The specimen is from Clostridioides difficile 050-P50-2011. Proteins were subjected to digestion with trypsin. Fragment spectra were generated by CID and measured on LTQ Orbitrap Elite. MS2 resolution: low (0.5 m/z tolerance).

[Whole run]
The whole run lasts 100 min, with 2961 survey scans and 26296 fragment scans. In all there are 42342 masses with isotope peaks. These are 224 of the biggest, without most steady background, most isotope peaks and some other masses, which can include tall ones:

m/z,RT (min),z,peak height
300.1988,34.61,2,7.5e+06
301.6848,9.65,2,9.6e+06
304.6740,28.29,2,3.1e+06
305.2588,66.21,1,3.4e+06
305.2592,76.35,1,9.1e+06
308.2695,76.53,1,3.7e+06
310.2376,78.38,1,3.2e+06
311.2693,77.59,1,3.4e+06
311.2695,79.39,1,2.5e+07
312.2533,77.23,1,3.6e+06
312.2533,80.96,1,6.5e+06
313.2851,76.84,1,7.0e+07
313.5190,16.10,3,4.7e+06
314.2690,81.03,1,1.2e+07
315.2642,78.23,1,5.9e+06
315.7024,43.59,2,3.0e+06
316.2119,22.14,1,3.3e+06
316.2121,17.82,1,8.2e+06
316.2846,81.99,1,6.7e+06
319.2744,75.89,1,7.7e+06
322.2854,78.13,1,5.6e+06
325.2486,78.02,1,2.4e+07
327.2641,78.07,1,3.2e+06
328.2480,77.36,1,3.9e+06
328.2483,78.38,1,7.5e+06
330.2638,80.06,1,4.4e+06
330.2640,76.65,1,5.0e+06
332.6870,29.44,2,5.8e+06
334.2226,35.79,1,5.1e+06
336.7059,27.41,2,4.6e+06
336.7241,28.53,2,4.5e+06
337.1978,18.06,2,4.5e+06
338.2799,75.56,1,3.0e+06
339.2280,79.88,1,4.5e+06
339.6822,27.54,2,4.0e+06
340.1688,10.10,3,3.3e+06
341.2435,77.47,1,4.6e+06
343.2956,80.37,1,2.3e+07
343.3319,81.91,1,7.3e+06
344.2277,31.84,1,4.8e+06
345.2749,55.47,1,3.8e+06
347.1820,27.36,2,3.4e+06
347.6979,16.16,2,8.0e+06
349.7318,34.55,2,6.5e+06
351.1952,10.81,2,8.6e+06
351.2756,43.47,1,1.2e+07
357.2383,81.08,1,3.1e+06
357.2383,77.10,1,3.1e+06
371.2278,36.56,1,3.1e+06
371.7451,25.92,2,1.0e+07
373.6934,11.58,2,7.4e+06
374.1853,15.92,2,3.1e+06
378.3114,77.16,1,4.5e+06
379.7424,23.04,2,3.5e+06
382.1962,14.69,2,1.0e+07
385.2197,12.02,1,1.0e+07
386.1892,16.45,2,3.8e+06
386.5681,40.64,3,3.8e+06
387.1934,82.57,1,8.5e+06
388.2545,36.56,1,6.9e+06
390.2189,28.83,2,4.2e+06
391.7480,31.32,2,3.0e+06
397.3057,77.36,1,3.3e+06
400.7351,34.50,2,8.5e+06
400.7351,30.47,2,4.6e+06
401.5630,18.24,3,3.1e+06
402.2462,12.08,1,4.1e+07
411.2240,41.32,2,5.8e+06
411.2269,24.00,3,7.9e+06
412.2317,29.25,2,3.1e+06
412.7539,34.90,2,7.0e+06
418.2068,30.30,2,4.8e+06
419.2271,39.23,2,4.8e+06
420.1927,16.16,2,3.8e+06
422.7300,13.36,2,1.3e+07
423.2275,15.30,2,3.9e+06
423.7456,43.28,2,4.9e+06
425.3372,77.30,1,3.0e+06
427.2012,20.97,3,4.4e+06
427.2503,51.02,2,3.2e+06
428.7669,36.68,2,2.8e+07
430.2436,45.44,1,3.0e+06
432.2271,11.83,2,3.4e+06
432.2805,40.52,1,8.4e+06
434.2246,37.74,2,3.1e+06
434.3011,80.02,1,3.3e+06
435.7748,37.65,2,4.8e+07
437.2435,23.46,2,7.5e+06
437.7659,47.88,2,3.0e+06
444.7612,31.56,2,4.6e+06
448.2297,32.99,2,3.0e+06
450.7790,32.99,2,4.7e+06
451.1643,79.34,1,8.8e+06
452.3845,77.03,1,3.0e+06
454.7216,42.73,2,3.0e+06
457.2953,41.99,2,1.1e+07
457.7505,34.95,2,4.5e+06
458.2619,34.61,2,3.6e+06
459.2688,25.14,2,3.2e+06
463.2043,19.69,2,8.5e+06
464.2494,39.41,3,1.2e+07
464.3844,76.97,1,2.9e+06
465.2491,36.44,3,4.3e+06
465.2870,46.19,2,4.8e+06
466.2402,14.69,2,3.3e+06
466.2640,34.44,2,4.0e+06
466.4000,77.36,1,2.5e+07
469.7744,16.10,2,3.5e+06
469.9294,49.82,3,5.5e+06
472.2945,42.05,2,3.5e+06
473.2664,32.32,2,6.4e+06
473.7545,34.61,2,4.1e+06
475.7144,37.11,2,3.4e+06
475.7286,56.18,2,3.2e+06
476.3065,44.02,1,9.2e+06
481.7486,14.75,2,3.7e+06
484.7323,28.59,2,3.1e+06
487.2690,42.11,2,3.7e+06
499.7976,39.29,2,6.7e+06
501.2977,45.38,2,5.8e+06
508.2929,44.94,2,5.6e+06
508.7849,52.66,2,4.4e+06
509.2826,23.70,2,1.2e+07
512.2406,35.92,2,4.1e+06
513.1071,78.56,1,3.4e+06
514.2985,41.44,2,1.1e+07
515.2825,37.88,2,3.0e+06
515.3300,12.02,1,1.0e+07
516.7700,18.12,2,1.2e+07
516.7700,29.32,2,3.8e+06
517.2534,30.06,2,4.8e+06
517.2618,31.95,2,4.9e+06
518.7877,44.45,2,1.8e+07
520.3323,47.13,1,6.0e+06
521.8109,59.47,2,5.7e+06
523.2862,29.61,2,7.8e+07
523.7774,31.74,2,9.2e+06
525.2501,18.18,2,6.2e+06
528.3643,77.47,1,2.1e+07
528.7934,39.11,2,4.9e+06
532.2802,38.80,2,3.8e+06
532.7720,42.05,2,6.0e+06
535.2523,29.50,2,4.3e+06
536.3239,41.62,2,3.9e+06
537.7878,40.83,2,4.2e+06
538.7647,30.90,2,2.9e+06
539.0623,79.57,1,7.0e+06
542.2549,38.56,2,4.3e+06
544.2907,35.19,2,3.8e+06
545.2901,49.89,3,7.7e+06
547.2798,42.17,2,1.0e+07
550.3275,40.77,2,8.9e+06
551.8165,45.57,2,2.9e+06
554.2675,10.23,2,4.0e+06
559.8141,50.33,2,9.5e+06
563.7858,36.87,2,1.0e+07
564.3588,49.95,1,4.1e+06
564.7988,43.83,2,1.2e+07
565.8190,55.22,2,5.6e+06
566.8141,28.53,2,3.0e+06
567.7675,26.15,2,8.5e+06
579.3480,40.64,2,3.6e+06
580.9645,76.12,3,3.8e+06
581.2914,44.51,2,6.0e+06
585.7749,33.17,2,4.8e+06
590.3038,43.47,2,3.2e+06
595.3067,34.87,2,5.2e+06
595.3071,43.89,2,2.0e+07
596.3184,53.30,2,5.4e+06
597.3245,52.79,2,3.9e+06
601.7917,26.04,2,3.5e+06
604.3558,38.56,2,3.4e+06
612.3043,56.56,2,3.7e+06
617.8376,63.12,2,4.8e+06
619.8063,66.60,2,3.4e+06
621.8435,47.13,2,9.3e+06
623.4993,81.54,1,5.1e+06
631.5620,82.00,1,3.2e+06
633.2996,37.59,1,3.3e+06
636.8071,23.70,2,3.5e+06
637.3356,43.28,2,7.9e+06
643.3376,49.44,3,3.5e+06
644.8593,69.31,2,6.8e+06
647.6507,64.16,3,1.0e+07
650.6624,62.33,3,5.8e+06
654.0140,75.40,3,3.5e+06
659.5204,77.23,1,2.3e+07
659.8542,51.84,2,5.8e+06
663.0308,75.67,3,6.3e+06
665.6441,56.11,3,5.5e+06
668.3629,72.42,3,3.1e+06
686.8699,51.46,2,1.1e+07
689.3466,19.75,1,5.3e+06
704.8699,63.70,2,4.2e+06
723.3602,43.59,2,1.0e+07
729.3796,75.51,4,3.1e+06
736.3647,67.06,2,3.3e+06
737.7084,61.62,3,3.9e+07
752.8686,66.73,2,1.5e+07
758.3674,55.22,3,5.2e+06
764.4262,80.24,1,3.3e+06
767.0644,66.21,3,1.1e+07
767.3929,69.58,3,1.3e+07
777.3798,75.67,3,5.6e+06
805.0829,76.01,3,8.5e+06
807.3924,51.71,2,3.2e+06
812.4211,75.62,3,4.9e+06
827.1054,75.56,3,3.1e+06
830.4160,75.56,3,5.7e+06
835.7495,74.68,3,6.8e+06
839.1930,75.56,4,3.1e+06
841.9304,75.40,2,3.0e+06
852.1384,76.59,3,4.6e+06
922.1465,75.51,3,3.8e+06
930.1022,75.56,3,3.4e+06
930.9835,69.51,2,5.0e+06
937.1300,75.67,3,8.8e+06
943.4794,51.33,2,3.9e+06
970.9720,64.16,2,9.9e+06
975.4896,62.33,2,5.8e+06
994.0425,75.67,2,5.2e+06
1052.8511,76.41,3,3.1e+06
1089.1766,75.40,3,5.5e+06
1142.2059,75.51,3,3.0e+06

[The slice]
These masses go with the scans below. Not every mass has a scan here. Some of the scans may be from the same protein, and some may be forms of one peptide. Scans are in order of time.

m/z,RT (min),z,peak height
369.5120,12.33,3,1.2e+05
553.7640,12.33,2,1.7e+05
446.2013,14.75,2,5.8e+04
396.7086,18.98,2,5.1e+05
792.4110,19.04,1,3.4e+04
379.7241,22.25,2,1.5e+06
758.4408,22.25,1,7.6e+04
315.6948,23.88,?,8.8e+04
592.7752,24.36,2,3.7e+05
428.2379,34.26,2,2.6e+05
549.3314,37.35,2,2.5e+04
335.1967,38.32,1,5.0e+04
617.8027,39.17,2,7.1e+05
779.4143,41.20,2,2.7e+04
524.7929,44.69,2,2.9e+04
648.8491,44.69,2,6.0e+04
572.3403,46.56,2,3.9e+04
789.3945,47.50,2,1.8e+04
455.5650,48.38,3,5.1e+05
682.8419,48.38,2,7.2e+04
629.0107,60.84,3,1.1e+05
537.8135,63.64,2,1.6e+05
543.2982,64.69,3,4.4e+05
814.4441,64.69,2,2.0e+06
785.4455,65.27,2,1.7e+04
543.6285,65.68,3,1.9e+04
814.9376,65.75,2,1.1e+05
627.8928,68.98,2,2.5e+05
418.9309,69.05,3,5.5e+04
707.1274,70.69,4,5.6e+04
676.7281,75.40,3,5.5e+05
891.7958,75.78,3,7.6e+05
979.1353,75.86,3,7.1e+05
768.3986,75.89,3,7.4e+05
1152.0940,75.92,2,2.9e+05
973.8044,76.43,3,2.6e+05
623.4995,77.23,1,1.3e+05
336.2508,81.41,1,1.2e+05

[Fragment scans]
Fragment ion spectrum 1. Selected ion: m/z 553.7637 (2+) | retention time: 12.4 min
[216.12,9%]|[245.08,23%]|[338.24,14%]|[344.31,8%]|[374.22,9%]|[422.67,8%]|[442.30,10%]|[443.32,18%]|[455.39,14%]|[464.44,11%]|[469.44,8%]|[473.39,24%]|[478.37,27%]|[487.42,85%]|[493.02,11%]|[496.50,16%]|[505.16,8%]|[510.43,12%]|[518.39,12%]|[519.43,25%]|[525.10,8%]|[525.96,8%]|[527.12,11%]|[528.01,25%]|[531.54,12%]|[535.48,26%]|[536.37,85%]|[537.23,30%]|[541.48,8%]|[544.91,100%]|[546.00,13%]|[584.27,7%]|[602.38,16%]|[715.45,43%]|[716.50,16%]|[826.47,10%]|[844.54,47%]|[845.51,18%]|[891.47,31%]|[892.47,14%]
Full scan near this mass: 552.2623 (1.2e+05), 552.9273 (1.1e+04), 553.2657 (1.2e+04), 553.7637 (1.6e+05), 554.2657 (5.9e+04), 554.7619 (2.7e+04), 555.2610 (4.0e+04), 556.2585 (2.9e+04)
What each peak is: y4 (505.16) | y7 (891.47) | y8^2+ (510.43) | b2 (216.12) | b3 (344.31) | b4 (473.39) | b5 (602.38) | b6 (715.45) | b7 (844.54) | b8^2+ (487.42) | y2-H2O (245.08) | y3-H2O (374.22) | b4-H2O (455.39) | b5-H2O (584.27) | b7-H2O (826.47) | precursor-H2O^2+ (544.91) | b6 isotope (716.50) | b7 isotope (845.51) | y7 isotope (892.47)
ID: SKKEEIEED (99%)

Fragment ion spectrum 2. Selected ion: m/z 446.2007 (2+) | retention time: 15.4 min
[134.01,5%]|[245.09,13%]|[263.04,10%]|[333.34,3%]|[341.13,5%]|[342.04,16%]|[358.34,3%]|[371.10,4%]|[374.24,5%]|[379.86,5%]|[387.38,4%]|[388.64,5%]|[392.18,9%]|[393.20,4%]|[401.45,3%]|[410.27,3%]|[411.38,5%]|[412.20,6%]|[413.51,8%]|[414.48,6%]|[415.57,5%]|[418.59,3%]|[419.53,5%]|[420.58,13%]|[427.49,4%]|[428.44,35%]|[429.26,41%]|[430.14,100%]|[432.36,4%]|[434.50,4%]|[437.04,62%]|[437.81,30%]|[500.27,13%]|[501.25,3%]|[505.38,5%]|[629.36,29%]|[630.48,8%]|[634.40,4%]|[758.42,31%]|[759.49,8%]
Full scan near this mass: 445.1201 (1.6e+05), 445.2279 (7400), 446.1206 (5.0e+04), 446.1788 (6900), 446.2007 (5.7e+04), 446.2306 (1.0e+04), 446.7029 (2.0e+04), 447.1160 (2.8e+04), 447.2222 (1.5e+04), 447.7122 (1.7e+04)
Against scan 1, the neutral mass is about 215.13 Da lighter. Recurring here: that scan's y4. Shifted by that mass: that scan's b6 to 500.27 (b4 here), b7 to 629.36 (b5 here).
What each peak is: y1 (134.01) | y2 (263.04) | y3 (392.18) | y4 (505.38) | y5 (634.40) | b4 (500.27) | b5 (629.36) | b6 (758.42) | y2-H2O (245.09) | y3-H2O (374.24) | precursor-H2O^2+ (437.04) | y3 isotope (393.20) | b4 isotope (501.25) | b5 isotope (630.48) | b6 isotope (759.49)
ID: KEEIEED (98%)

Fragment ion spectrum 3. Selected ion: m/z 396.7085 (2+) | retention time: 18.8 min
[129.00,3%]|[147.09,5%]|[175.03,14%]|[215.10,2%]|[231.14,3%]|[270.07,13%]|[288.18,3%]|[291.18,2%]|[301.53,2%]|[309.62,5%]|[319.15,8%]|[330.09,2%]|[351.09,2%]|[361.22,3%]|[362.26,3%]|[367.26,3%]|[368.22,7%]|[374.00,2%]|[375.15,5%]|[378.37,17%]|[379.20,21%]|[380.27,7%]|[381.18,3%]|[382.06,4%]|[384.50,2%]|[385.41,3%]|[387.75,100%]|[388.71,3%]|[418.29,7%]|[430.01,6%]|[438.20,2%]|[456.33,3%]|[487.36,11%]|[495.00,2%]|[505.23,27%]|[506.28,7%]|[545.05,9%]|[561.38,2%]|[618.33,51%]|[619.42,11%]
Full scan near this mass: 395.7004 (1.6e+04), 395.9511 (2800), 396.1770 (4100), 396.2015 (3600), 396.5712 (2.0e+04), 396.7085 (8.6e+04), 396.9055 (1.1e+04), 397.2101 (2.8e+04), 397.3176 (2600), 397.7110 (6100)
What each peak is: y3 (319.15) | y4 (418.29) | y5 (505.23) | y6 (618.33) | y6^2+ (309.62) | b2 (175.03) | b3 (288.18) | b4 (375.15) | b3-H2O (270.07) | precursor-H2O^2+ (387.75) | y5 isotope (506.28) | y6 isotope (619.42)
ID: SSLSVGDK (99%)

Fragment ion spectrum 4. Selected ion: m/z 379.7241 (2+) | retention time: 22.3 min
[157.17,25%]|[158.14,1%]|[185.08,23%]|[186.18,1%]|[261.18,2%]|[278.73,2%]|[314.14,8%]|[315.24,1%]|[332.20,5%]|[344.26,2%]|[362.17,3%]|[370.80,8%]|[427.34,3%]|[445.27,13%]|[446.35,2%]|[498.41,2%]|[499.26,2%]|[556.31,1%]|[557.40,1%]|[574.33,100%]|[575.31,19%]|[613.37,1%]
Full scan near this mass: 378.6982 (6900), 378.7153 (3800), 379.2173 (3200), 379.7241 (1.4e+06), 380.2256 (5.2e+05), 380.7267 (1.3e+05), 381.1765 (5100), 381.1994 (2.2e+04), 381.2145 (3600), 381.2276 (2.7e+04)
What each peak is: y2 (261.18) | y3 (332.20) | y4 (445.27) | y5 (574.33) | b2 (185.08) | b3 (314.14) | b4 (427.34) | a2 (157.17) | precursor-H2O^2+ (370.80) | y4 isotope (446.35) | y5 isotope (575.31)
ID: AIEIANK (99%)

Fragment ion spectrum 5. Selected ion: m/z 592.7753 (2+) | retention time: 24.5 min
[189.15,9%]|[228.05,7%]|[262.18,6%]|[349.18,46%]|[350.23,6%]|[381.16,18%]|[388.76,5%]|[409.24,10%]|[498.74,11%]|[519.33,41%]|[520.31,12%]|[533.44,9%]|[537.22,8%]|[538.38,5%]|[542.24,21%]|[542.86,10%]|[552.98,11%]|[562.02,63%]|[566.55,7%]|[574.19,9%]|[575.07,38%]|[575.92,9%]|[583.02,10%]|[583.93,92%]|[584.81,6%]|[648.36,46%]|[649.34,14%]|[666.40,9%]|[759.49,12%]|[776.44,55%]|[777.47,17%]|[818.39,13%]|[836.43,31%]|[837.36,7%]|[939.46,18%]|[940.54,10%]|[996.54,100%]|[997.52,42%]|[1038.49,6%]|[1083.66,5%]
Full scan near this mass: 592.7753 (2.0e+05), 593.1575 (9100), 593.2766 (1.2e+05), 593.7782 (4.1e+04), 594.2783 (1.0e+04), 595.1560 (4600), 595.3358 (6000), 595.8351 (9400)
What each peak is: y2 (262.18) | y3 (349.18) | y5 (519.33) | y6 (648.36) | y7 (776.44) | y7^2+ (388.76) | y8 (939.46) | y9 (996.54) | y9^2+ (498.74) | y10 (1083.66) | y10^2+ (542.24) | b2 (189.15) | b4 (409.24) | b5 (537.22) | b6 (666.40) | b8 (836.43) | b10 (1038.49) | y7-NH3 (759.49) | y10-H2O^2+ (533.44) | b3-H2O (228.05) | b8-H2O (818.39) | a4 (381.16) | precursor-H2O^2+ (583.93) | y3 isotope (350.23) | y5 isotope (520.31) | y7 isotope (777.47) | b8 isotope (837.36) | y8 isotope (940.54) | y9 isotope (997.52)
ID: TSGYQEGISDK (99%)

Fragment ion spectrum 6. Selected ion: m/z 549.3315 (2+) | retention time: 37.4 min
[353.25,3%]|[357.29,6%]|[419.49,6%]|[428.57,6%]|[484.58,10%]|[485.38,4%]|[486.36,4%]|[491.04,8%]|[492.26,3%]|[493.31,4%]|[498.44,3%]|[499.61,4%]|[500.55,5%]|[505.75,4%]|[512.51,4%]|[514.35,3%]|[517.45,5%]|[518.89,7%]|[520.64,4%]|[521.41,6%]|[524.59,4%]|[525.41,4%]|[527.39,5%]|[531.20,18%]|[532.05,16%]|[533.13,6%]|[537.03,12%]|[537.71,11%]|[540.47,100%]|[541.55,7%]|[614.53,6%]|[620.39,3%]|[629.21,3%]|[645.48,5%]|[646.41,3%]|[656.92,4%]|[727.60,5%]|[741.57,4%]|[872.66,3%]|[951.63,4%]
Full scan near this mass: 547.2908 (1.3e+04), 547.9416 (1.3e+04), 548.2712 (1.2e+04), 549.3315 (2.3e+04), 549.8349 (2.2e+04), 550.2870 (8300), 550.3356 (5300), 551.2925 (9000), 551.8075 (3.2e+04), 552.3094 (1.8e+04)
What each peak is: y3 (357.29) | y5 (614.53) | y6 (727.60) | b4 (484.58) | b6 (741.57) | b8 (951.63) | b3-H2O (353.25) | precursor-H2O^2+ (540.47) | b4 isotope (485.38)
ID: ELQLKEPIK (99%)

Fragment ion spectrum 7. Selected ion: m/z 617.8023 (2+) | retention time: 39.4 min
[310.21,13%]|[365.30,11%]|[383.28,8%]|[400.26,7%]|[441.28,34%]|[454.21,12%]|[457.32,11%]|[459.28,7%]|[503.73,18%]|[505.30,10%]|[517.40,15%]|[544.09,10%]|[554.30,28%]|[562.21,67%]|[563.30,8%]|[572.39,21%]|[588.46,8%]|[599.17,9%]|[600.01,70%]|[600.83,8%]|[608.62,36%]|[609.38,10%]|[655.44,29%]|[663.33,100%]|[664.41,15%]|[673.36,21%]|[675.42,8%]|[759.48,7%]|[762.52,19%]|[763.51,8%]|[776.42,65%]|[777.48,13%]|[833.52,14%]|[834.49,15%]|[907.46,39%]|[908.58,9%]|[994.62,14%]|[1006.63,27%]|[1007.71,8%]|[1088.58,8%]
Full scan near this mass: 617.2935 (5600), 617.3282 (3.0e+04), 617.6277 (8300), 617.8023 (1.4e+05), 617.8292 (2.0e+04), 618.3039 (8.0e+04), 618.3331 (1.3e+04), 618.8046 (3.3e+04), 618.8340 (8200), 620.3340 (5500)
What each peak is: y4 (505.30) | y5 (562.21) | y6 (663.33) | y7 (776.42) | y8 (907.46) | y8^2+ (454.21) | y9 (1006.63) | y9^2+ (503.73) | b4 (459.28) | b5 (572.39) | b6 (673.36) | y7-NH3 (759.48) | b3-H2O (310.21) | b4-H2O (441.28) | b5-H2O (554.30) | b6-H2O (655.44) | precursor-H2O^2+ (608.62) | y5 isotope (563.30) | y6 isotope (664.41) | y7 isotope (777.48) | y8 isotope (908.58) | y9 isotope (1007.71)
ID: EVVMLTGDNEK (99%)

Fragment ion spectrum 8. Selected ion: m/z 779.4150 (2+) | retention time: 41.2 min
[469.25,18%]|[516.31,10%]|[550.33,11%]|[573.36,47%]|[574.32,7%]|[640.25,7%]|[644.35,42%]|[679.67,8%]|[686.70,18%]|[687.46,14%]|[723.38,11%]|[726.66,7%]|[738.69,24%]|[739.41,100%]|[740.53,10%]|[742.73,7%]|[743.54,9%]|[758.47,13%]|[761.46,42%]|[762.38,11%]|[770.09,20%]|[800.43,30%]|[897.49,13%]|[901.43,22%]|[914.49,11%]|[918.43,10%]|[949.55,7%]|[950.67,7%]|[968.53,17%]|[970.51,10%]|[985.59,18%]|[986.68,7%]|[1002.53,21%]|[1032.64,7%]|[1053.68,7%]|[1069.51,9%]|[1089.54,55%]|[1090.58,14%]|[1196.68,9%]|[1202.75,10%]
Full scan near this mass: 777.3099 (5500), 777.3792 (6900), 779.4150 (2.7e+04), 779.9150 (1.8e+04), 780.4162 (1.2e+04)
What each peak is: y6 (516.31) | y7 (573.36) | y8 (644.35) | y9 (743.54) | y10 (800.43) | y11 (901.43) | y12 (1002.53) | y13 (1089.54) | y14 (1202.75) | b5 (469.25) | b8 (758.47) | b10 (914.49) | b11 (985.59) | b14 (1196.68) | b7-NH3 (640.25) | b10-NH3 (897.49) | b11-NH3 (968.53) | y7 isotope (574.32) | b11 isotope (986.68) | y13 isotope (1090.58)
ID: ANIGISTTGVAGPGGGTK (99%)

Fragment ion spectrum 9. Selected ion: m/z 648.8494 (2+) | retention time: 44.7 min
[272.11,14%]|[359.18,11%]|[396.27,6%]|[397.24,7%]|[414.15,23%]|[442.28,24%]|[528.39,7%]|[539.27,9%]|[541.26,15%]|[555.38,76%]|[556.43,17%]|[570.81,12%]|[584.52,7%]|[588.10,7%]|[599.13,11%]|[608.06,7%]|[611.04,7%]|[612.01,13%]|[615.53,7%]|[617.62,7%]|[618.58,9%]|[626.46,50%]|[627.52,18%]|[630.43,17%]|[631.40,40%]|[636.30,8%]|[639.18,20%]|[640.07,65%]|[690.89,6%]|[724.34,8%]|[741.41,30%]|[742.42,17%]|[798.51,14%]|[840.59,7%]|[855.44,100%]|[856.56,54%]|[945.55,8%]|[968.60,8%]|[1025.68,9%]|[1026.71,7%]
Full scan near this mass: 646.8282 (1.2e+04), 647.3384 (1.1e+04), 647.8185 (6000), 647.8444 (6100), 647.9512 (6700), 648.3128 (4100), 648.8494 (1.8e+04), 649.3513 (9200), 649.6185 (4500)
What each peak is: y3 (359.18) | y5 (555.38) | y6 (626.46) | y7 (741.41) | y8 (855.44) | y9 (968.60) | y10 (1025.68) | y11^2+ (570.81) | b3 (272.11) | b5 (442.28) | b6-NH3 (539.27) | a5 (414.15) | a6 (528.39) | b8-H2O or y7-NH3 (724.34) | precursor-H2O^2+ (640.07) | y6 isotope (627.52) | y8 isotope (856.56) | y10 isotope (1026.71)
ID: VGDGINDAPVLAR (99%)

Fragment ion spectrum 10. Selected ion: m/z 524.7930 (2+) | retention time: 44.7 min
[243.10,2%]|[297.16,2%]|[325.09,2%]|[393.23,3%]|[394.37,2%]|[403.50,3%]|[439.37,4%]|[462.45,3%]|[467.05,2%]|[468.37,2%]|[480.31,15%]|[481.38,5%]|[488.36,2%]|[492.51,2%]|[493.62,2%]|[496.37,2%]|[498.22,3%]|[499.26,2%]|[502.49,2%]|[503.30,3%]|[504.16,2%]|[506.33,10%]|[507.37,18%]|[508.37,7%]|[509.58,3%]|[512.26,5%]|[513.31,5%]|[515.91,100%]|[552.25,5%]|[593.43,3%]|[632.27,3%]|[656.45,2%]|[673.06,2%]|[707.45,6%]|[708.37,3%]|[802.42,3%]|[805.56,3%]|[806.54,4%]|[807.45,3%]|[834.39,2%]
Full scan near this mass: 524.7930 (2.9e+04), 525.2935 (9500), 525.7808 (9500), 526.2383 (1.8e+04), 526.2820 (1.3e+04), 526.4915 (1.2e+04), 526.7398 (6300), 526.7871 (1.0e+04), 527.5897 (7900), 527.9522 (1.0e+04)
What each peak is: y3 (393.23) | y4 (480.31) | y5 (593.43) | y6 (707.45) | y7 (806.54) | b2 (243.10) | b6 (656.45) | b5-NH3 (552.25) | precursor-H2O^2+ (515.91) | y4 isotope (481.38) | y6 isotope (708.37)
ID: QNVNISFVK (90%)

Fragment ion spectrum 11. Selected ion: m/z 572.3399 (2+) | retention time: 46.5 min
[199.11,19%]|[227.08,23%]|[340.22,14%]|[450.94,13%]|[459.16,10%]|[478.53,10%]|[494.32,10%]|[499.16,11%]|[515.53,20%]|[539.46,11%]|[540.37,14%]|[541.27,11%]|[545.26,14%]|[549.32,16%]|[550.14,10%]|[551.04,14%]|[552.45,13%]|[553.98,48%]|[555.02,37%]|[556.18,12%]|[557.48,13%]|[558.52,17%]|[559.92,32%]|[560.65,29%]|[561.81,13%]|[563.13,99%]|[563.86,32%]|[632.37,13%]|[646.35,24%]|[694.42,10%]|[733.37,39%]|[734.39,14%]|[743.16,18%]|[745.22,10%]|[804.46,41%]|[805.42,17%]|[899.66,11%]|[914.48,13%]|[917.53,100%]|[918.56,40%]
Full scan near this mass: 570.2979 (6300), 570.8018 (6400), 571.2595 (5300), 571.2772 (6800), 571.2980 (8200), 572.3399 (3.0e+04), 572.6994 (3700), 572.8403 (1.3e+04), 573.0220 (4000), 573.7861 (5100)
What each peak is: y5 (632.37) | y6 (733.37) | y7 (804.46) | y8 (917.53) | b2 (227.08) | b3 (340.22) | b5-H2O (494.32) | a2 (199.11) | precursor-H2O^2+ (563.13) | y6 isotope (734.39) | y7 isotope (805.42) | y8 isotope (918.56)
ID: IILATNTLER (99%)

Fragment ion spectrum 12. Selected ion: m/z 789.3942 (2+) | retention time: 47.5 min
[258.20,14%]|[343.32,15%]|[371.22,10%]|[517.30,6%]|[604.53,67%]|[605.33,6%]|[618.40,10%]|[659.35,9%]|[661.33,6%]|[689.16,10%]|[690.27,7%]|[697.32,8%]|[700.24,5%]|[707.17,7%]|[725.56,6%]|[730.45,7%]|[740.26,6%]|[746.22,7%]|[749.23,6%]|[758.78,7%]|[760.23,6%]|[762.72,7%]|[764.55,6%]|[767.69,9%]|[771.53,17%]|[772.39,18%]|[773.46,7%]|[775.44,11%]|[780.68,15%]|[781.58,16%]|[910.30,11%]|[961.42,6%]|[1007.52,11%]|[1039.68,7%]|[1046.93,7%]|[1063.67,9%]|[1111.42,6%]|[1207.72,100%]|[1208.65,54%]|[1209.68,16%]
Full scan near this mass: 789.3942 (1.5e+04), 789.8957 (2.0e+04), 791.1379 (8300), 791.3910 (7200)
What each peak is: y5 (517.30) | y6 (618.40) | y7 (781.58) | y8 (910.30) | y9 (1039.68) | y11 (1207.72) | y11^2+ (604.53) | y14^2+ (746.22) | b3 (258.20) | b4 (371.22) | y7-NH3 (764.55) | a4 (343.32) | precursor-H2O^2+ (780.68) | y11 isotope (1208.65)
ID: SLGLPAEEYTGQNAK (99%)

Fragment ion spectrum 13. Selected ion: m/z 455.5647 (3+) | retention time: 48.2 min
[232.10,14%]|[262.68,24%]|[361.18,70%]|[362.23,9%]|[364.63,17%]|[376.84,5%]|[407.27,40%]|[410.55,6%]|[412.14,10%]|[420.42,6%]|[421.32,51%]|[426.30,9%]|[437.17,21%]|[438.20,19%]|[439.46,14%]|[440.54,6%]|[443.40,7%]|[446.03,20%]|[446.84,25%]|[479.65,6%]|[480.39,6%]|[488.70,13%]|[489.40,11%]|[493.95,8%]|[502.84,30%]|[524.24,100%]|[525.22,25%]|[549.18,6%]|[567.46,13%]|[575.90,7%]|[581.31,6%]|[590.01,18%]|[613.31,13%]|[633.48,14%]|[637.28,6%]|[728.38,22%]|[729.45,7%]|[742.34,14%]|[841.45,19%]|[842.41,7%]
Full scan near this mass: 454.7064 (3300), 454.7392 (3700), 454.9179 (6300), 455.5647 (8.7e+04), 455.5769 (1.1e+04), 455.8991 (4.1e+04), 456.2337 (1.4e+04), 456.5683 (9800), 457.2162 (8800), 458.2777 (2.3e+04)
What each peak is: y2 (232.10) | y3 (361.18) | y4 (524.24) | y4^2+ (262.68) | y5 (637.28) | y6^2+ (376.84) | y9^2+ (575.90) | y10^2+ (633.48) | b5 (613.31) | b6 (728.38) | b6^2+ (364.63) | b7 (841.45) | b7^2+ (421.32) | b8^2+ (502.84) | b9^2+ (567.46) | y8-H2O^2+ (488.70) | y3 isotope (362.23) | y4 isotope (525.22) | b6 isotope (729.45) | b7 isotope (842.41)
ID: VDRLEDLYEGR (99%)

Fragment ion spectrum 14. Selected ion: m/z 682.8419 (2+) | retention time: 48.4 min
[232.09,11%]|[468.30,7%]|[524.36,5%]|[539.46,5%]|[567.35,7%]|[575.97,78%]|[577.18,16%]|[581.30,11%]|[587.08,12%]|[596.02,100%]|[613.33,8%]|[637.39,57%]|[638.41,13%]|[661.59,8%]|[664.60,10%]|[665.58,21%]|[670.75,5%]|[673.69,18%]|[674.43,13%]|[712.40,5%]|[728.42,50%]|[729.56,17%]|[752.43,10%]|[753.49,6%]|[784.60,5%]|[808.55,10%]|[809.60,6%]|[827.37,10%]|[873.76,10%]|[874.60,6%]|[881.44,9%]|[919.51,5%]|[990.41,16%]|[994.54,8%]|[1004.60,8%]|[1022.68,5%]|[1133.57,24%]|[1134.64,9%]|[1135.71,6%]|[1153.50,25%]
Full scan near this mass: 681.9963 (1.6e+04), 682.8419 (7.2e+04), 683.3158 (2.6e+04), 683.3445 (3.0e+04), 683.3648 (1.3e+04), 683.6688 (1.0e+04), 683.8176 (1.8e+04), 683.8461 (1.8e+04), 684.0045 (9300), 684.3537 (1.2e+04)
Same neutral mass as scan 13, in a different charge state and at about the same time. Shared peaks include scan 13's b5, b6, y2, y4, y5 and y9^2+.
What each peak is: y2 (232.09) | y4 (524.36) | y5 (637.39) | y6 (752.43) | y7 (881.44) | y8 (994.54) | y9^2+ (575.97) | b5 (613.33) | b6 (728.42) | b8 (1004.60) | b9 (1133.57) | b10^2+ (596.02) | precursor-H2O^2+ (673.69) | y5 isotope (638.41) | b6 isotope (729.56) | y6 isotope (753.49) | b9 isotope (1134.64)
ID: VDRLEDLYEGR (99%)

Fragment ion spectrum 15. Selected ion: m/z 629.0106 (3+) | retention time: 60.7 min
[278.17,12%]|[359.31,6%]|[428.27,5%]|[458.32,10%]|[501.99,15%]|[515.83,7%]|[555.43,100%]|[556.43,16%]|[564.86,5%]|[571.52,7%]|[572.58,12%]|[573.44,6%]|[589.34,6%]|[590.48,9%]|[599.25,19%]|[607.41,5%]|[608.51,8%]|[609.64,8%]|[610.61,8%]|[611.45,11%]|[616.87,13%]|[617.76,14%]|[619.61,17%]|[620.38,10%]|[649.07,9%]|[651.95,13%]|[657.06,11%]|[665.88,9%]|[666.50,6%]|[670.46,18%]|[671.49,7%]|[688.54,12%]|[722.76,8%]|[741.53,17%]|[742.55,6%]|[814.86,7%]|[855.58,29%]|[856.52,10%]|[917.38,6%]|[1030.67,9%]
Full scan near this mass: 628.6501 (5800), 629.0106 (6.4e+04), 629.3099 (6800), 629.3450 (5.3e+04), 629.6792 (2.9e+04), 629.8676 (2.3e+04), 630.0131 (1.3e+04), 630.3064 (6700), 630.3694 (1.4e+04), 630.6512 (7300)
Against scan 9, this peptide measures about 588.33 Da heavier. The peaks in common include scan 9's y3, y5, y7 and y8. Shifted by that mass: scan 9's b5 to 1030.67 (b10 here).
What each peak is: y3 (359.31) | y4 (458.32) | y5 (555.43) | y7 (741.53) | y8 (855.58) | y8^2+ (428.27) | y12^2+ (599.25) | y13^2+ (649.07) | y14^2+ (722.76) | y16^2+ (814.86) | b5 (589.34) | b6 (688.54) | b10 (1030.67) | b10^2+ (515.83) | b13^2+ (665.88) | y6-H2O (608.51) | y12-H2O^2+ (590.48) | b6-H2O (670.46) | b13-H2O^2+ (657.06) | y5 isotope (556.43) | y7 isotope (742.55) | y8 isotope (856.52)
ID: EKIAFVGDGINDAPVLAR (99%)

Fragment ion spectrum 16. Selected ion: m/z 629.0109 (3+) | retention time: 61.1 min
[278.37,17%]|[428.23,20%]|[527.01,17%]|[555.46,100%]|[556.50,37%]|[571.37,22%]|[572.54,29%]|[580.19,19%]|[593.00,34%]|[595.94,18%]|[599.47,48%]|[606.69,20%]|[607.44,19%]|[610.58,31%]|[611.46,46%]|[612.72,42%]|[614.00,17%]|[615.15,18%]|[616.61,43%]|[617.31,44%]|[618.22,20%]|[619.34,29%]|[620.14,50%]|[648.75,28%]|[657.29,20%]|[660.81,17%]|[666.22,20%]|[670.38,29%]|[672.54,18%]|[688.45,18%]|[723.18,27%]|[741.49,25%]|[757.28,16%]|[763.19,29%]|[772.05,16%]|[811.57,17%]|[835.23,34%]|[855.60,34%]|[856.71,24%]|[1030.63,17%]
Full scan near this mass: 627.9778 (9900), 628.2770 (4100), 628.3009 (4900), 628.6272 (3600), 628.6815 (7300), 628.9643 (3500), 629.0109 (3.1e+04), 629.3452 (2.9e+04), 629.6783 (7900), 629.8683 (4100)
Same precursor as scan 15 and at about the same time. The peaks in common include that scan's b10, b13^2+, y5, y7, y8, y8^2+, y12^2+ and y13^2+.
What each peak is: y5 (555.46) | y5^2+ (278.37) | y7 (741.49) | y8 (855.60) | y8^2+ (428.23) | y12^2+ (599.47) | y13^2+ (648.75) | b6 (688.45) | b10 (1030.63) | b13^2+ (666.22) | b6-H2O (670.38) | b16-H2O^2+ (811.57) | y5 isotope (556.50) | y8 isotope (856.71)
ID: EKIAFVGDGINDAPVLAR (90%)

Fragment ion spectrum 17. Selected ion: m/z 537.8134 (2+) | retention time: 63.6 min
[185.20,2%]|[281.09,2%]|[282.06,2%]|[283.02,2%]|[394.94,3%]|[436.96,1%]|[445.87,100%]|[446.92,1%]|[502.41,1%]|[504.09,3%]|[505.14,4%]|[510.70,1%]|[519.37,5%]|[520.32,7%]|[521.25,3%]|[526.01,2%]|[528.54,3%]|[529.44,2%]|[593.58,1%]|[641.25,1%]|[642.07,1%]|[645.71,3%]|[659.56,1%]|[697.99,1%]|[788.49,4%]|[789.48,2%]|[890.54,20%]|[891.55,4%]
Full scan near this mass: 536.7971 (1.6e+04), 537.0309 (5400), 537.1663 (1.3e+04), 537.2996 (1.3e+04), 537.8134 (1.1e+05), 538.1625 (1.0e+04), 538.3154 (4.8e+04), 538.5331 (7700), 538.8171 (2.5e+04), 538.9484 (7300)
What each peak is: y8 (890.54) | y8^2+ (445.87) | b2 (185.20) | y8 isotope (891.55)
ID: AIPSLFLADK (95%)

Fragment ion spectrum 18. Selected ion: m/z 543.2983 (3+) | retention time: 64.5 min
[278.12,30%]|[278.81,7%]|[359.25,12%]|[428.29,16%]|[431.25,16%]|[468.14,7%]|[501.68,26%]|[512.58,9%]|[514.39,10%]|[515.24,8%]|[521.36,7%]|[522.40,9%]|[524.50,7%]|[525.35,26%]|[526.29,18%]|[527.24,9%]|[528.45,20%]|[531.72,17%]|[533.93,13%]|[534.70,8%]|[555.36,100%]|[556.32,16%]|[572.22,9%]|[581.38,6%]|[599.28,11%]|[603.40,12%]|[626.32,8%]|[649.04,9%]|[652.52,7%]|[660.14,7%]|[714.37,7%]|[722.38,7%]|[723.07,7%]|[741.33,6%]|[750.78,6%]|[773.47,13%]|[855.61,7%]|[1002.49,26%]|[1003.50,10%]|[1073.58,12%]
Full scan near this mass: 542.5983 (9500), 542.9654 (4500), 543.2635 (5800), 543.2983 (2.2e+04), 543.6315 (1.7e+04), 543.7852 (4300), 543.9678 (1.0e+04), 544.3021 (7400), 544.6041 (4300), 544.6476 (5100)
Relative to scan 15, this peptide measures about 257.14 Da lighter. The peaks in common include that scan's y3, y5, y7, y8, y8^2+, y12^2+, y13^2+ and y14^2+. Moved by the same mass: scan 15's b6 to 431.25 (b4 here), b10 to 773.47 (b8 here).
What each peak is: y3 (359.25) | y5 (555.36) | y5^2+ (278.12) | y7 (741.33) | y8 (855.61) | y8^2+ (428.29) | y12^2+ (599.28) | y13^2+ (649.04) | y14^2+ (722.38) | b4 (431.25) | b6 (603.40) | b8 (773.47) | b10 (1002.49) | b10^2+ (501.68) | b11 (1073.58) | b11-H2O^2+ (528.45) | y5 isotope (556.32) | b10 isotope (1003.50)
ID: IAFVGDGINDAPVLAR (99%)

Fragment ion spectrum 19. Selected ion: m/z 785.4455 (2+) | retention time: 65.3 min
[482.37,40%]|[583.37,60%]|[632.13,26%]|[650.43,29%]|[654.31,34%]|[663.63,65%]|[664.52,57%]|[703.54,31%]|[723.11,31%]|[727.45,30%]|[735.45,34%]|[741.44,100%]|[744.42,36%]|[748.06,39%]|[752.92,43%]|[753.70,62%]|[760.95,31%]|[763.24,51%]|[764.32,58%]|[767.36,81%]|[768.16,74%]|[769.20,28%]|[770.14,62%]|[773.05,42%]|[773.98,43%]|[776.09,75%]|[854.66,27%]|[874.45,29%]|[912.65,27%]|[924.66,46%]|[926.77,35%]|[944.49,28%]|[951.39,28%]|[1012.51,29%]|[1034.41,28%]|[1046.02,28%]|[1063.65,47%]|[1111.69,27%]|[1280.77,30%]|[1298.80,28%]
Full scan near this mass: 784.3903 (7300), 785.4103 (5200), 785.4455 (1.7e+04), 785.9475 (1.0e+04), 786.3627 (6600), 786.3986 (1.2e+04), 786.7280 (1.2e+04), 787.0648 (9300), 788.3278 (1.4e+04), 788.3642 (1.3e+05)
What each peak is: y4 (482.37) | y5 (583.37) | y6 (654.31) | y7 (741.44) | y8 (854.66) | b13 (1298.80) | b13-H2O (1280.77)
ID: STVDVLTLSATPIPR (80%)

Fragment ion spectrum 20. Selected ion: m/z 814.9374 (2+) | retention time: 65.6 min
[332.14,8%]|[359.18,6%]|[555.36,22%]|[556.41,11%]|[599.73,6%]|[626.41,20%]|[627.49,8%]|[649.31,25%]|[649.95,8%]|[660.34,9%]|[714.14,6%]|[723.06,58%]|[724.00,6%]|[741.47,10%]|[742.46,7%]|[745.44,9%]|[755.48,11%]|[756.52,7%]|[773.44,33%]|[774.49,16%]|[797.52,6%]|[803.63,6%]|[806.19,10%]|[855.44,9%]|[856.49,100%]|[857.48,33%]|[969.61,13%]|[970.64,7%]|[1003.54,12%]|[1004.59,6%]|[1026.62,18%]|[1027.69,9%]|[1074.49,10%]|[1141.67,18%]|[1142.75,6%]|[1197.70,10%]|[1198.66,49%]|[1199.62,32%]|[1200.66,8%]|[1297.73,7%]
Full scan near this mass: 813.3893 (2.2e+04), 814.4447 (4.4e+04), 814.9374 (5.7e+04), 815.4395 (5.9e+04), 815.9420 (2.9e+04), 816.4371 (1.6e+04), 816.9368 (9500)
Compared with scan 18, this peptide measures about 0.99 Da heavier. The peaks in common include scan 18's b8, y3, y5, y7, y12^2+ and y13^2+.
What each peak is: y3 (359.18) | y5 (555.36) | y6 (626.41) | y7 (741.47) | y8 (856.49) | y9 (969.61) | y10 (1026.62) | y11 (1141.67) | y12 (1198.66) | y12^2+ (599.73) | y13 (1297.73) | y13^2+ (649.31) | y14^2+ (723.06) | b3 (332.14) | b7 (660.34) | b8 (773.44) | b10 (1003.54) | b11 (1074.49) | y14-H2O^2+ (714.14) | b8-H2O (755.48) | a8 (745.44) | precursor-H2O^2+ (806.19) | y5 isotope (556.41) | y6 isotope (627.49) | b8-H2O isotope (756.52) | b8 isotope (774.49) | y8 isotope (857.48) | y9 isotope (970.64) | b10 isotope (1004.59) | y10 isotope (1027.69) | y11 isotope (1142.75) | y12 isotope (1199.62)
ID: IAFVGDGIN[+0.9840]DAPVLAR (95%)

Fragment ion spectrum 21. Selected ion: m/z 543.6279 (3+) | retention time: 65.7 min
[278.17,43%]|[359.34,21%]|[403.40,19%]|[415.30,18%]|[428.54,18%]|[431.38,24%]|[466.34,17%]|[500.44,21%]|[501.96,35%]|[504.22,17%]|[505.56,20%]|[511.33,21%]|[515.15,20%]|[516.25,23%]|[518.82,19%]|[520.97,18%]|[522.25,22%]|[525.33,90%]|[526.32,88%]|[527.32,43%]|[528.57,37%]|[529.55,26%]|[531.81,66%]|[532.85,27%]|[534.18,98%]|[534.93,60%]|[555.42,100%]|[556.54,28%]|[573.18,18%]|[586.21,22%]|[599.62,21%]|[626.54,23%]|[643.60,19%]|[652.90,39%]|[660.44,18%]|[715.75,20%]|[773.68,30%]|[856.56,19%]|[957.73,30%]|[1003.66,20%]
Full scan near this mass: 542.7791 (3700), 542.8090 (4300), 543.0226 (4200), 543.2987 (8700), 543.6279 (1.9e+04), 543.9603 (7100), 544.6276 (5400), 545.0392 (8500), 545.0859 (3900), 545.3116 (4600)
The same neutral mass as scan 20, at another charge and at about the same time. The peaks in common include that scan's b7, b10, y3, y5, y6 and y8.
What each peak is: y3 (359.34) | y5 (555.42) | y6 (626.54) | y8 (856.56) | b4 (431.38) | b7 (660.44) | b10 (1003.66) | a4 (403.40) | y5 isotope (556.54)
ID: IAFVGDGIN[+0.9840]DAPVLAR (70%)

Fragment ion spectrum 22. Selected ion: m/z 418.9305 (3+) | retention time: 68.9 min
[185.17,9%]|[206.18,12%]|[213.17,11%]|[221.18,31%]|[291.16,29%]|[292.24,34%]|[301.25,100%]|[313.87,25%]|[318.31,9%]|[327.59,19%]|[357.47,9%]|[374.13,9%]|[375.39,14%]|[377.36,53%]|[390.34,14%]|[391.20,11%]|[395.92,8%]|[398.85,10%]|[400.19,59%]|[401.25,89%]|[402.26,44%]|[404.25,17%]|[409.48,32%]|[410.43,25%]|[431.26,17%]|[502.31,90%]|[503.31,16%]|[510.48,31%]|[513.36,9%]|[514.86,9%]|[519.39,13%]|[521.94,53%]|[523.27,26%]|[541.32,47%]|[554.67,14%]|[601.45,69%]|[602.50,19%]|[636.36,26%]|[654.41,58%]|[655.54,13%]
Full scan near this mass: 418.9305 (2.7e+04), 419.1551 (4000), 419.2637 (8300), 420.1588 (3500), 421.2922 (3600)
What each peak is: y4 (431.26) | y5 (502.31) | y6 (601.45) | y6^2+ (301.25) | y11^2+ (521.94) | b2 (213.17) | b6 (541.32) | b7 (654.41) | b8^2+ (377.36) | b11^2+ (519.39) | b7-H2O (636.36) | b11-H2O^2+ (510.48) | a2 (185.17) | y5 isotope (503.31) | y6 isotope (602.50) | b7 isotope (655.54)
ID: VITIGGIVANVAK (99%)

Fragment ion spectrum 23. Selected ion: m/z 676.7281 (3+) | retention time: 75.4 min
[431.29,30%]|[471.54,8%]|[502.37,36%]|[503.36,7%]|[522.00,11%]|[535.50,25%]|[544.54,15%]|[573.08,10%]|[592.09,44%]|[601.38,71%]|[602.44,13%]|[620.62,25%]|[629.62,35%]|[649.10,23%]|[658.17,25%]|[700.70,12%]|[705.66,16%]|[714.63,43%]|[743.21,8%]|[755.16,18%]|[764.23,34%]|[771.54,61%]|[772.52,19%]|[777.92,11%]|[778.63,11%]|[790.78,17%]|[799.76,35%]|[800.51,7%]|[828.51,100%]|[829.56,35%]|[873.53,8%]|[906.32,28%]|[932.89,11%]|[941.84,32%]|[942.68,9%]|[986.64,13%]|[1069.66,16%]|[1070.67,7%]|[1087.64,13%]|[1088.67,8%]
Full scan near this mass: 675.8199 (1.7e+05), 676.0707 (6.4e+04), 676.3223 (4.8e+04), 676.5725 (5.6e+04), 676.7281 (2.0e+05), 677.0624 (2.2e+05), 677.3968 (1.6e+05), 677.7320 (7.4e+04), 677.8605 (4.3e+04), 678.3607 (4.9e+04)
Compared with scan 22, the neutral mass is about 773.39 Da heavier. The peaks in common include scan 22's y4, y5, y6 and y11^2+. Moved by the same mass, divided by the ion's charge: scan 22's b2 to 986.64 (b10 here), b8^2+ to 764.23 (b16^2+ here), b11^2+ to 906.32 (b19^2+ here).
What each peak is: y4 (431.29) | y5 (502.37) | y6 (601.38) | y8 (771.54) | y9 (828.51) | y10^2+ (471.54) | y11^2+ (522.00) | y16^2+ (777.92) | b9 (873.53) | b10 (986.64) | b11 (1087.64) | b11^2+ (544.54) | b13^2+ (629.62) | b14^2+ (658.17) | b16^2+ (764.23) | b17^2+ (799.76) | b19^2+ (906.32) | b20^2+ (941.84) | b11-H2O (1069.66) | b11-H2O^2+ (535.50) | b12-H2O^2+ (592.09) | b13-H2O^2+ (620.62) | b14-H2O^2+ (649.10) | b15-H2O^2+ (705.66) | b16-H2O^2+ (755.16) | b15^2+ or y7 (714.63) | y6 isotope (602.44) | y8 isotope (772.52) | y9 isotope (829.56) | b11 isotope (1088.67)
ID: SSLSVGDKVITIGGIVANVAK (99%)

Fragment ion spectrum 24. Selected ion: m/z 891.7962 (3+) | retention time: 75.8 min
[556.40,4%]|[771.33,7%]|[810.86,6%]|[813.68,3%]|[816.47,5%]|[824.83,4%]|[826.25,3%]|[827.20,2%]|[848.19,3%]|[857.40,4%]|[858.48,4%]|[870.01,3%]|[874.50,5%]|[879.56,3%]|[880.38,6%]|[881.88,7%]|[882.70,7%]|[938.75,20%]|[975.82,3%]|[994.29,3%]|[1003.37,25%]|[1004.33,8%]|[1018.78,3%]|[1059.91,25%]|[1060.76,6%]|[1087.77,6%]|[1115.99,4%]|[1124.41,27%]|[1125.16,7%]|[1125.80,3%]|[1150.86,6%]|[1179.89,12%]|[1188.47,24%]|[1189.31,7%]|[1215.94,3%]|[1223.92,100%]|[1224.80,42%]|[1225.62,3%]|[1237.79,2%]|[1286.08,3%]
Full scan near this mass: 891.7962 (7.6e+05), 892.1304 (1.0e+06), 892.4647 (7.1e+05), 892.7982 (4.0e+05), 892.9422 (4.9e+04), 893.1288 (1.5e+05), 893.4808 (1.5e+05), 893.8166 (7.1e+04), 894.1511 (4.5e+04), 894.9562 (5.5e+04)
What each peak is: y7 (857.40) | y15^2+ (881.88) | y16^2+ (938.75) | y17^2+ (1003.37) | y18^2+ (1059.91) | y19^2+ (1124.41) | y20^2+ (1188.47) | y21^2+ (1223.92) | b5 (556.40)
ID: NIAQELELDTVYSNLLPNEKVDR (90%)

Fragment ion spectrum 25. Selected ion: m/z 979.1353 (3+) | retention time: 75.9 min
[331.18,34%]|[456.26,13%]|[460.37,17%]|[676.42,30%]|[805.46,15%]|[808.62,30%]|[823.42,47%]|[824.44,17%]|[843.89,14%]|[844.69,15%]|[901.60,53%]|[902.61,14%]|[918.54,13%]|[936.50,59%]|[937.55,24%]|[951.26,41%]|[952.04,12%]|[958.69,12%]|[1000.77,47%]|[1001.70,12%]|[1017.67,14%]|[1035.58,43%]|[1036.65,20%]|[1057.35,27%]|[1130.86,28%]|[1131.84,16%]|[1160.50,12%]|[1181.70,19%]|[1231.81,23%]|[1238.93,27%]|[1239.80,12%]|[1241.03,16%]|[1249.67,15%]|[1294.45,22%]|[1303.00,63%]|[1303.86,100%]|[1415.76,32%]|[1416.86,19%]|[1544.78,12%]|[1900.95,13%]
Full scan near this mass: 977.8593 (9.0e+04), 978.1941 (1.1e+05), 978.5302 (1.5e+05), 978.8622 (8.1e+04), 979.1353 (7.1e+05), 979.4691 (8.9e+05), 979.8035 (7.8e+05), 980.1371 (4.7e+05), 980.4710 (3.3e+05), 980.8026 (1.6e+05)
What each peak is: y3 (331.18) | y4 (460.37) | y6 (676.42) | y7 (823.42) | y8 (936.50) | y9 (1035.58) | y11 (1249.67) | y25^2+ (1241.03) | b5 (456.26) | b11 (958.69) | b13 (1160.50) | b16 (1415.76) | b17 (1544.78) | b19^2+ (843.89) | b21 (1900.95) | b21^2+ (951.26) | b22^2+ (1000.77) | b23^2+ (1057.35) | b24^2+ (1130.86) | b26^2+ (1238.93) | b27^2+ (1303.00) | y7-H2O (805.46) | y8-H2O (918.54) | b27-H2O^2+ (1294.45) | b18^2+ or y15-H2O^2+ (808.62) | b20^2+ or b10 (901.60) | y9-H2O or a12 (1017.67) | y7 isotope (824.44) | y8 isotope (937.55) | y9 isotope (1036.65) | b16 isotope (1416.86)
ID: ADVGIAM[+15.9949]GGLGSDAAIEAADVVLM[+15.9949]TDEPSK (99%)

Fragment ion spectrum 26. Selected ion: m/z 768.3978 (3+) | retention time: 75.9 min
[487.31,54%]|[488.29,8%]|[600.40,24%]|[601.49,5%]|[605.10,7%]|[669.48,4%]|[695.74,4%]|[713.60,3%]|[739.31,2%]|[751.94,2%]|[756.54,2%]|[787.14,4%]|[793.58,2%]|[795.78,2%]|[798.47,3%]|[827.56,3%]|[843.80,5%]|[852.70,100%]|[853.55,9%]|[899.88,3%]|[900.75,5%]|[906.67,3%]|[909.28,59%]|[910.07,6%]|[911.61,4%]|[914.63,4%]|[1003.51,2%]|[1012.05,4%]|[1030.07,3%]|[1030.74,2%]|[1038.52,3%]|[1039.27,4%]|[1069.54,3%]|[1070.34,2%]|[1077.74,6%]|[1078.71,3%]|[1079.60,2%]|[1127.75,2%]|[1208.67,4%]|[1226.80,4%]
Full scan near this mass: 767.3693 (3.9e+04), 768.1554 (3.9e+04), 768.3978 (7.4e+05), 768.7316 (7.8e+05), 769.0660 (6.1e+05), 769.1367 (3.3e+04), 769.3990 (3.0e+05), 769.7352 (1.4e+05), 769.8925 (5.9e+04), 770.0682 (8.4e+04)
What each peak is: y4 (487.31) | y5 (600.40) | y6 (713.60) | y7 (827.56) | y8 (914.63) | y9 (1077.74) | b6 (669.48) | b7 (798.47) | b8 (911.61) | b10 (1127.75) | b11 (1226.80) | b15^2+ (852.70) | b16^2+ (909.28) | y4 isotope (488.29) | y5 isotope (601.49) | y9 isotope (1078.71)
ID: NIAQELELDTVYSNLLPNEK (99%)

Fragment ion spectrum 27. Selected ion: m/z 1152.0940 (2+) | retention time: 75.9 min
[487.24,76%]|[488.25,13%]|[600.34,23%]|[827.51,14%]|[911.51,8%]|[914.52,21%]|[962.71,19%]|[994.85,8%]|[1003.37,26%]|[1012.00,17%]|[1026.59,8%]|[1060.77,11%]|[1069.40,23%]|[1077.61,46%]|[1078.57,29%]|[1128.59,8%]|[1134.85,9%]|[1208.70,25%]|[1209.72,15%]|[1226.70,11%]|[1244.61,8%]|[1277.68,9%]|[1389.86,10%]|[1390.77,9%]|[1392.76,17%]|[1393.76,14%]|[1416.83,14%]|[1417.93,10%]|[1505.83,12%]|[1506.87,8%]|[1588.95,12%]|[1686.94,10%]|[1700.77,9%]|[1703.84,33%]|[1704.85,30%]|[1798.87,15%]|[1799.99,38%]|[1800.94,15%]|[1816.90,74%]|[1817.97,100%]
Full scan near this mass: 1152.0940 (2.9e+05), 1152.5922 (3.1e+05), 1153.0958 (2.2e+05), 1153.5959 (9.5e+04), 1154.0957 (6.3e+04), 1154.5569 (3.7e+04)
Same neutral mass as scan 26, at another charge and at about the same time. Shared peaks include that scan's b8, b11, y4, y5, y7, y8 and y9.
What each peak is: y4 (487.24) | y5 (600.34) | y7 (827.51) | y8 (914.52) | y9 (1077.61) | y11 (1277.68) | y12 (1392.76) | y13 (1505.83) | y17^2+ (1003.37) | b8 (911.51) | b9 (1026.59) | b11 (1226.70) | b12 (1389.86) | b15 (1703.84) | b16 (1816.90) | b11-H2O (1208.70) | b15-NH3 (1686.94) | b16-H2O (1798.87) | b16-NH3 (1799.99) | y4 isotope (488.25) | y9 isotope (1078.57) | b11-H2O isotope (1209.72) | b12 isotope (1390.77) | y12 isotope (1393.76) | y13 isotope (1506.87) | b15 isotope (1704.85) | b16-NH3 isotope (1800.94) | b16 isotope (1817.97)
ID: NIAQELELDTVYSNLLPNEK (90%)

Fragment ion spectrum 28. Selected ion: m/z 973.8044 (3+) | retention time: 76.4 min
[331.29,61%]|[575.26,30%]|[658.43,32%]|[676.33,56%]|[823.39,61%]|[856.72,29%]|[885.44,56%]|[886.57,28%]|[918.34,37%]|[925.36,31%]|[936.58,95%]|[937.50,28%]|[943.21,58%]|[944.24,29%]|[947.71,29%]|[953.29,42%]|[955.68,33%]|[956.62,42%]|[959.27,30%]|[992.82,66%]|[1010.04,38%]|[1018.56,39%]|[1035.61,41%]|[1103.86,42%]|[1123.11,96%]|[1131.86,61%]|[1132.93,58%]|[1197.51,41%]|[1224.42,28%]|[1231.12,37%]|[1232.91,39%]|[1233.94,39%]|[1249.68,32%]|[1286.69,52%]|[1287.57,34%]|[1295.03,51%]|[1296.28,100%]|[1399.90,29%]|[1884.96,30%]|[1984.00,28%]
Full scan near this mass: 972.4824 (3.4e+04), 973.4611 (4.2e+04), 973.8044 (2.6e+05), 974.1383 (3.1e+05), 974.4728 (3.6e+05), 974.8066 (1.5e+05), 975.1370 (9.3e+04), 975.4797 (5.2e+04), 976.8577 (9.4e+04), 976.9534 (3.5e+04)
Compared with scan 25, this peptide measures about 15.99 Da lighter. Recurring here: scan 25's y3, y6, y7, y8, y9 and y11. Shifted by that mass, divided by the ion's charge: scan 25's b16 to 1399.90, b21 to 1884.96, b21^2+ to 943.21, b22^2+ to 992.82, b27^2+ to 1295.03.
What each peak is: y3 (331.29) | y5 (575.26) | y6 (676.33) | y7 (823.39) | y8 (936.58) | y9 (1035.61) | y11 (1249.68) | y23^2+ (1131.86) | y24^2+ (1197.51) | y25^2+ (1232.91) | b7 (658.43) | b10 (885.44) | b15 (1286.69) | b16 (1399.90) | b21 (1884.96) | b21^2+ (943.21) | b22 (1984.00) | b22^2+ (992.82) | b27^2+ (1295.03) | y25-NH3^2+ (1224.42) | b10 isotope (886.57) | y8 isotope (937.50) | b15 isotope (1287.57)
ID: ADVGIAMGGLGSDAAIEAADVVLM[+15.9949]TDEPSK (90%)

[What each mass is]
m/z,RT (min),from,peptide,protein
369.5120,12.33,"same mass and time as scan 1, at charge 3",SKKEEIEED,"Preprotein translocase, yajc subunit (Q183N6)"
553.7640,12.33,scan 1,SKKEEIEED,"Preprotein translocase, yajc subunit (Q183N6)"
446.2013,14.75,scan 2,KEEIEED,"Preprotein translocase, yajc subunit (Q183N6)"
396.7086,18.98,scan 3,SSLSVGDK,"Preprotein translocase, yajc subunit (Q183N6)"
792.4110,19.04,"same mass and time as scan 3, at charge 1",SSLSVGDK,"Preprotein translocase, yajc subunit (Q183N6)"
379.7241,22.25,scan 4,AIEIANK,K/Mg/Cd/Cu/Zn/Na/Ca/Na/H-transporting P-type ATPase (Q18D50)
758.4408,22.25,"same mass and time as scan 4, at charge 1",AIEIANK,K/Mg/Cd/Cu/Zn/Na/Ca/Na/H-transporting P-type ATPase (Q18D50)
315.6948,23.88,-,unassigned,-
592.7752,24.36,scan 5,TSGYQEGISDK,Membrane protein (A0AAX3H1C7)
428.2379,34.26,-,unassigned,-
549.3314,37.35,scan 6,ELQLKEPIK,Membrane protein (A0AAX3H1C7)
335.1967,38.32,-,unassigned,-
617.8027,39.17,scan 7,EVVMLTGDNEK,K/Mg/Cd/Cu/Zn/Na/Ca/Na/H-transporting P-type ATPase (Q18D50)
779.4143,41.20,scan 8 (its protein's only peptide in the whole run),ANIGISTTGVAGPGGGTK,cinA (rests on one peptide)
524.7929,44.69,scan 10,QNVNISFVK,ABC transporter permease (A0AB74QET2)
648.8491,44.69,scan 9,VGDGINDAPVLAR,K/Mg/Cd/Cu/Zn/Na/Ca/Na/H-transporting P-type ATPase (Q18D50)
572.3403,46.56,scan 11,IILATNTLER,mfd
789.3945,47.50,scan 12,SLGLPAEEYTGQNAK,ABC transporter permease (A0AB74QET2)
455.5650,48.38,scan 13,VDRLEDLYEGR,K/Mg/Cd/Cu/Zn/Na/Ca/Na/H-transporting P-type ATPase (Q18D50)
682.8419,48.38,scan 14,VDRLEDLYEGR,K/Mg/Cd/Cu/Zn/Na/Ca/Na/H-transporting P-type ATPase (Q18D50)
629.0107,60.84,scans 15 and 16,EKIAFVGDGINDAPVLAR,K/Mg/Cd/Cu/Zn/Na/Ca/Na/H-transporting P-type ATPase (Q18D50)
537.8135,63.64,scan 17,AIPSLFLADK,Membrane protein (A0AAX3H1C7)
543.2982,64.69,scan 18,IAFVGDGINDAPVLAR,K/Mg/Cd/Cu/Zn/Na/Ca/Na/H-transporting P-type ATPase (Q18D50)
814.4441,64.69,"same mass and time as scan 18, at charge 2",IAFVGDGINDAPVLAR,K/Mg/Cd/Cu/Zn/Na/Ca/Na/H-transporting P-type ATPase (Q18D50)
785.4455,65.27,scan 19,STVDVLTLSATPIPR (uncertain),"mfd, if the peptide is right"
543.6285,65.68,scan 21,IAFVGDGIN[+0.9840]DAPVLAR (uncertain),"K/Mg/Cd/Cu/Zn/Na/Ca/Na/H-transporting P-type ATPase (Q18D50), if the peptide is right"
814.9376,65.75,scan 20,IAFVGDGIN[+0.9840]DAPVLAR,K/Mg/Cd/Cu/Zn/Na/Ca/Na/H-transporting P-type ATPase (Q18D50)
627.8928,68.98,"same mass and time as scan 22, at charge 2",VITIGGIVANVAK,"Preprotein translocase, yajc subunit (Q183N6)"
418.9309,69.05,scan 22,VITIGGIVANVAK,"Preprotein translocase, yajc subunit (Q183N6)"
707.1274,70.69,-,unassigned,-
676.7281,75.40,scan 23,SSLSVGDKVITIGGIVANVAK,"Preprotein translocase, yajc subunit (Q183N6)"
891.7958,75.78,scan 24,NIAQELELDTVYSNLLPNEKVDR,K/Mg/Cd/Cu/Zn/Na/Ca/Na/H-transporting P-type ATPase (Q18D50)
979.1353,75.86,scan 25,ADVGIAM[+15.9949]GGLGSDAAIEAADVVLM[+15.9949]TDEPSK,K/Mg/Cd/Cu/Zn/Na/Ca/Na/H-transporting P-type ATPase (Q18D50)
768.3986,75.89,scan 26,NIAQELELDTVYSNLLPNEK,K/Mg/Cd/Cu/Zn/Na/Ca/Na/H-transporting P-type ATPase (Q18D50)
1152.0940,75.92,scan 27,NIAQELELDTVYSNLLPNEK,K/Mg/Cd/Cu/Zn/Na/Ca/Na/H-transporting P-type ATPase (Q18D50)
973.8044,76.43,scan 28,ADVGIAMGGLGSDAAIEAADVVLM[+15.9949]TDEPSK,K/Mg/Cd/Cu/Zn/Na/Ca/Na/H-transporting P-type ATPase (Q18D50)
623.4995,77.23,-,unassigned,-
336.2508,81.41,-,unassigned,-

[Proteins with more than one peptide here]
- Scans 1, 2, 3, 22 and 23: 5 peptides of Preprotein translocase, yajc subunit (CD630_28010, Q183N6). These scans cover residues 40-60 and 89-97 of its 97 residues.
- Scans 4, 7, 9, 13, 14, 15, 16, 18, 20, 24, 25, 26, 27 and 28: 9 peptides of K/Mg/Cd/Cu/Zn/Na/Ca/Na/H-transporting P-type ATPase (CD630_03130, Q18D50). These scans cover residues 637-647, 651-681, 685-732 and 736-742 of its 795 residues. Scan 21 may belong here too.
- Scans 5, 6 and 17: 3 peptides of Membrane protein (SAMEA1710456_02525, A0AAX3H1C7). These scans cover residues 67-75, 256-265 and 354-364 of its 364 residues.
- Scans 10 and 12: 2 peptides of ABC transporter permease (SAMEA1402366_03472, A0AB74QET2). These scans cover residues 565-579 and 619-627 of its 848 residues.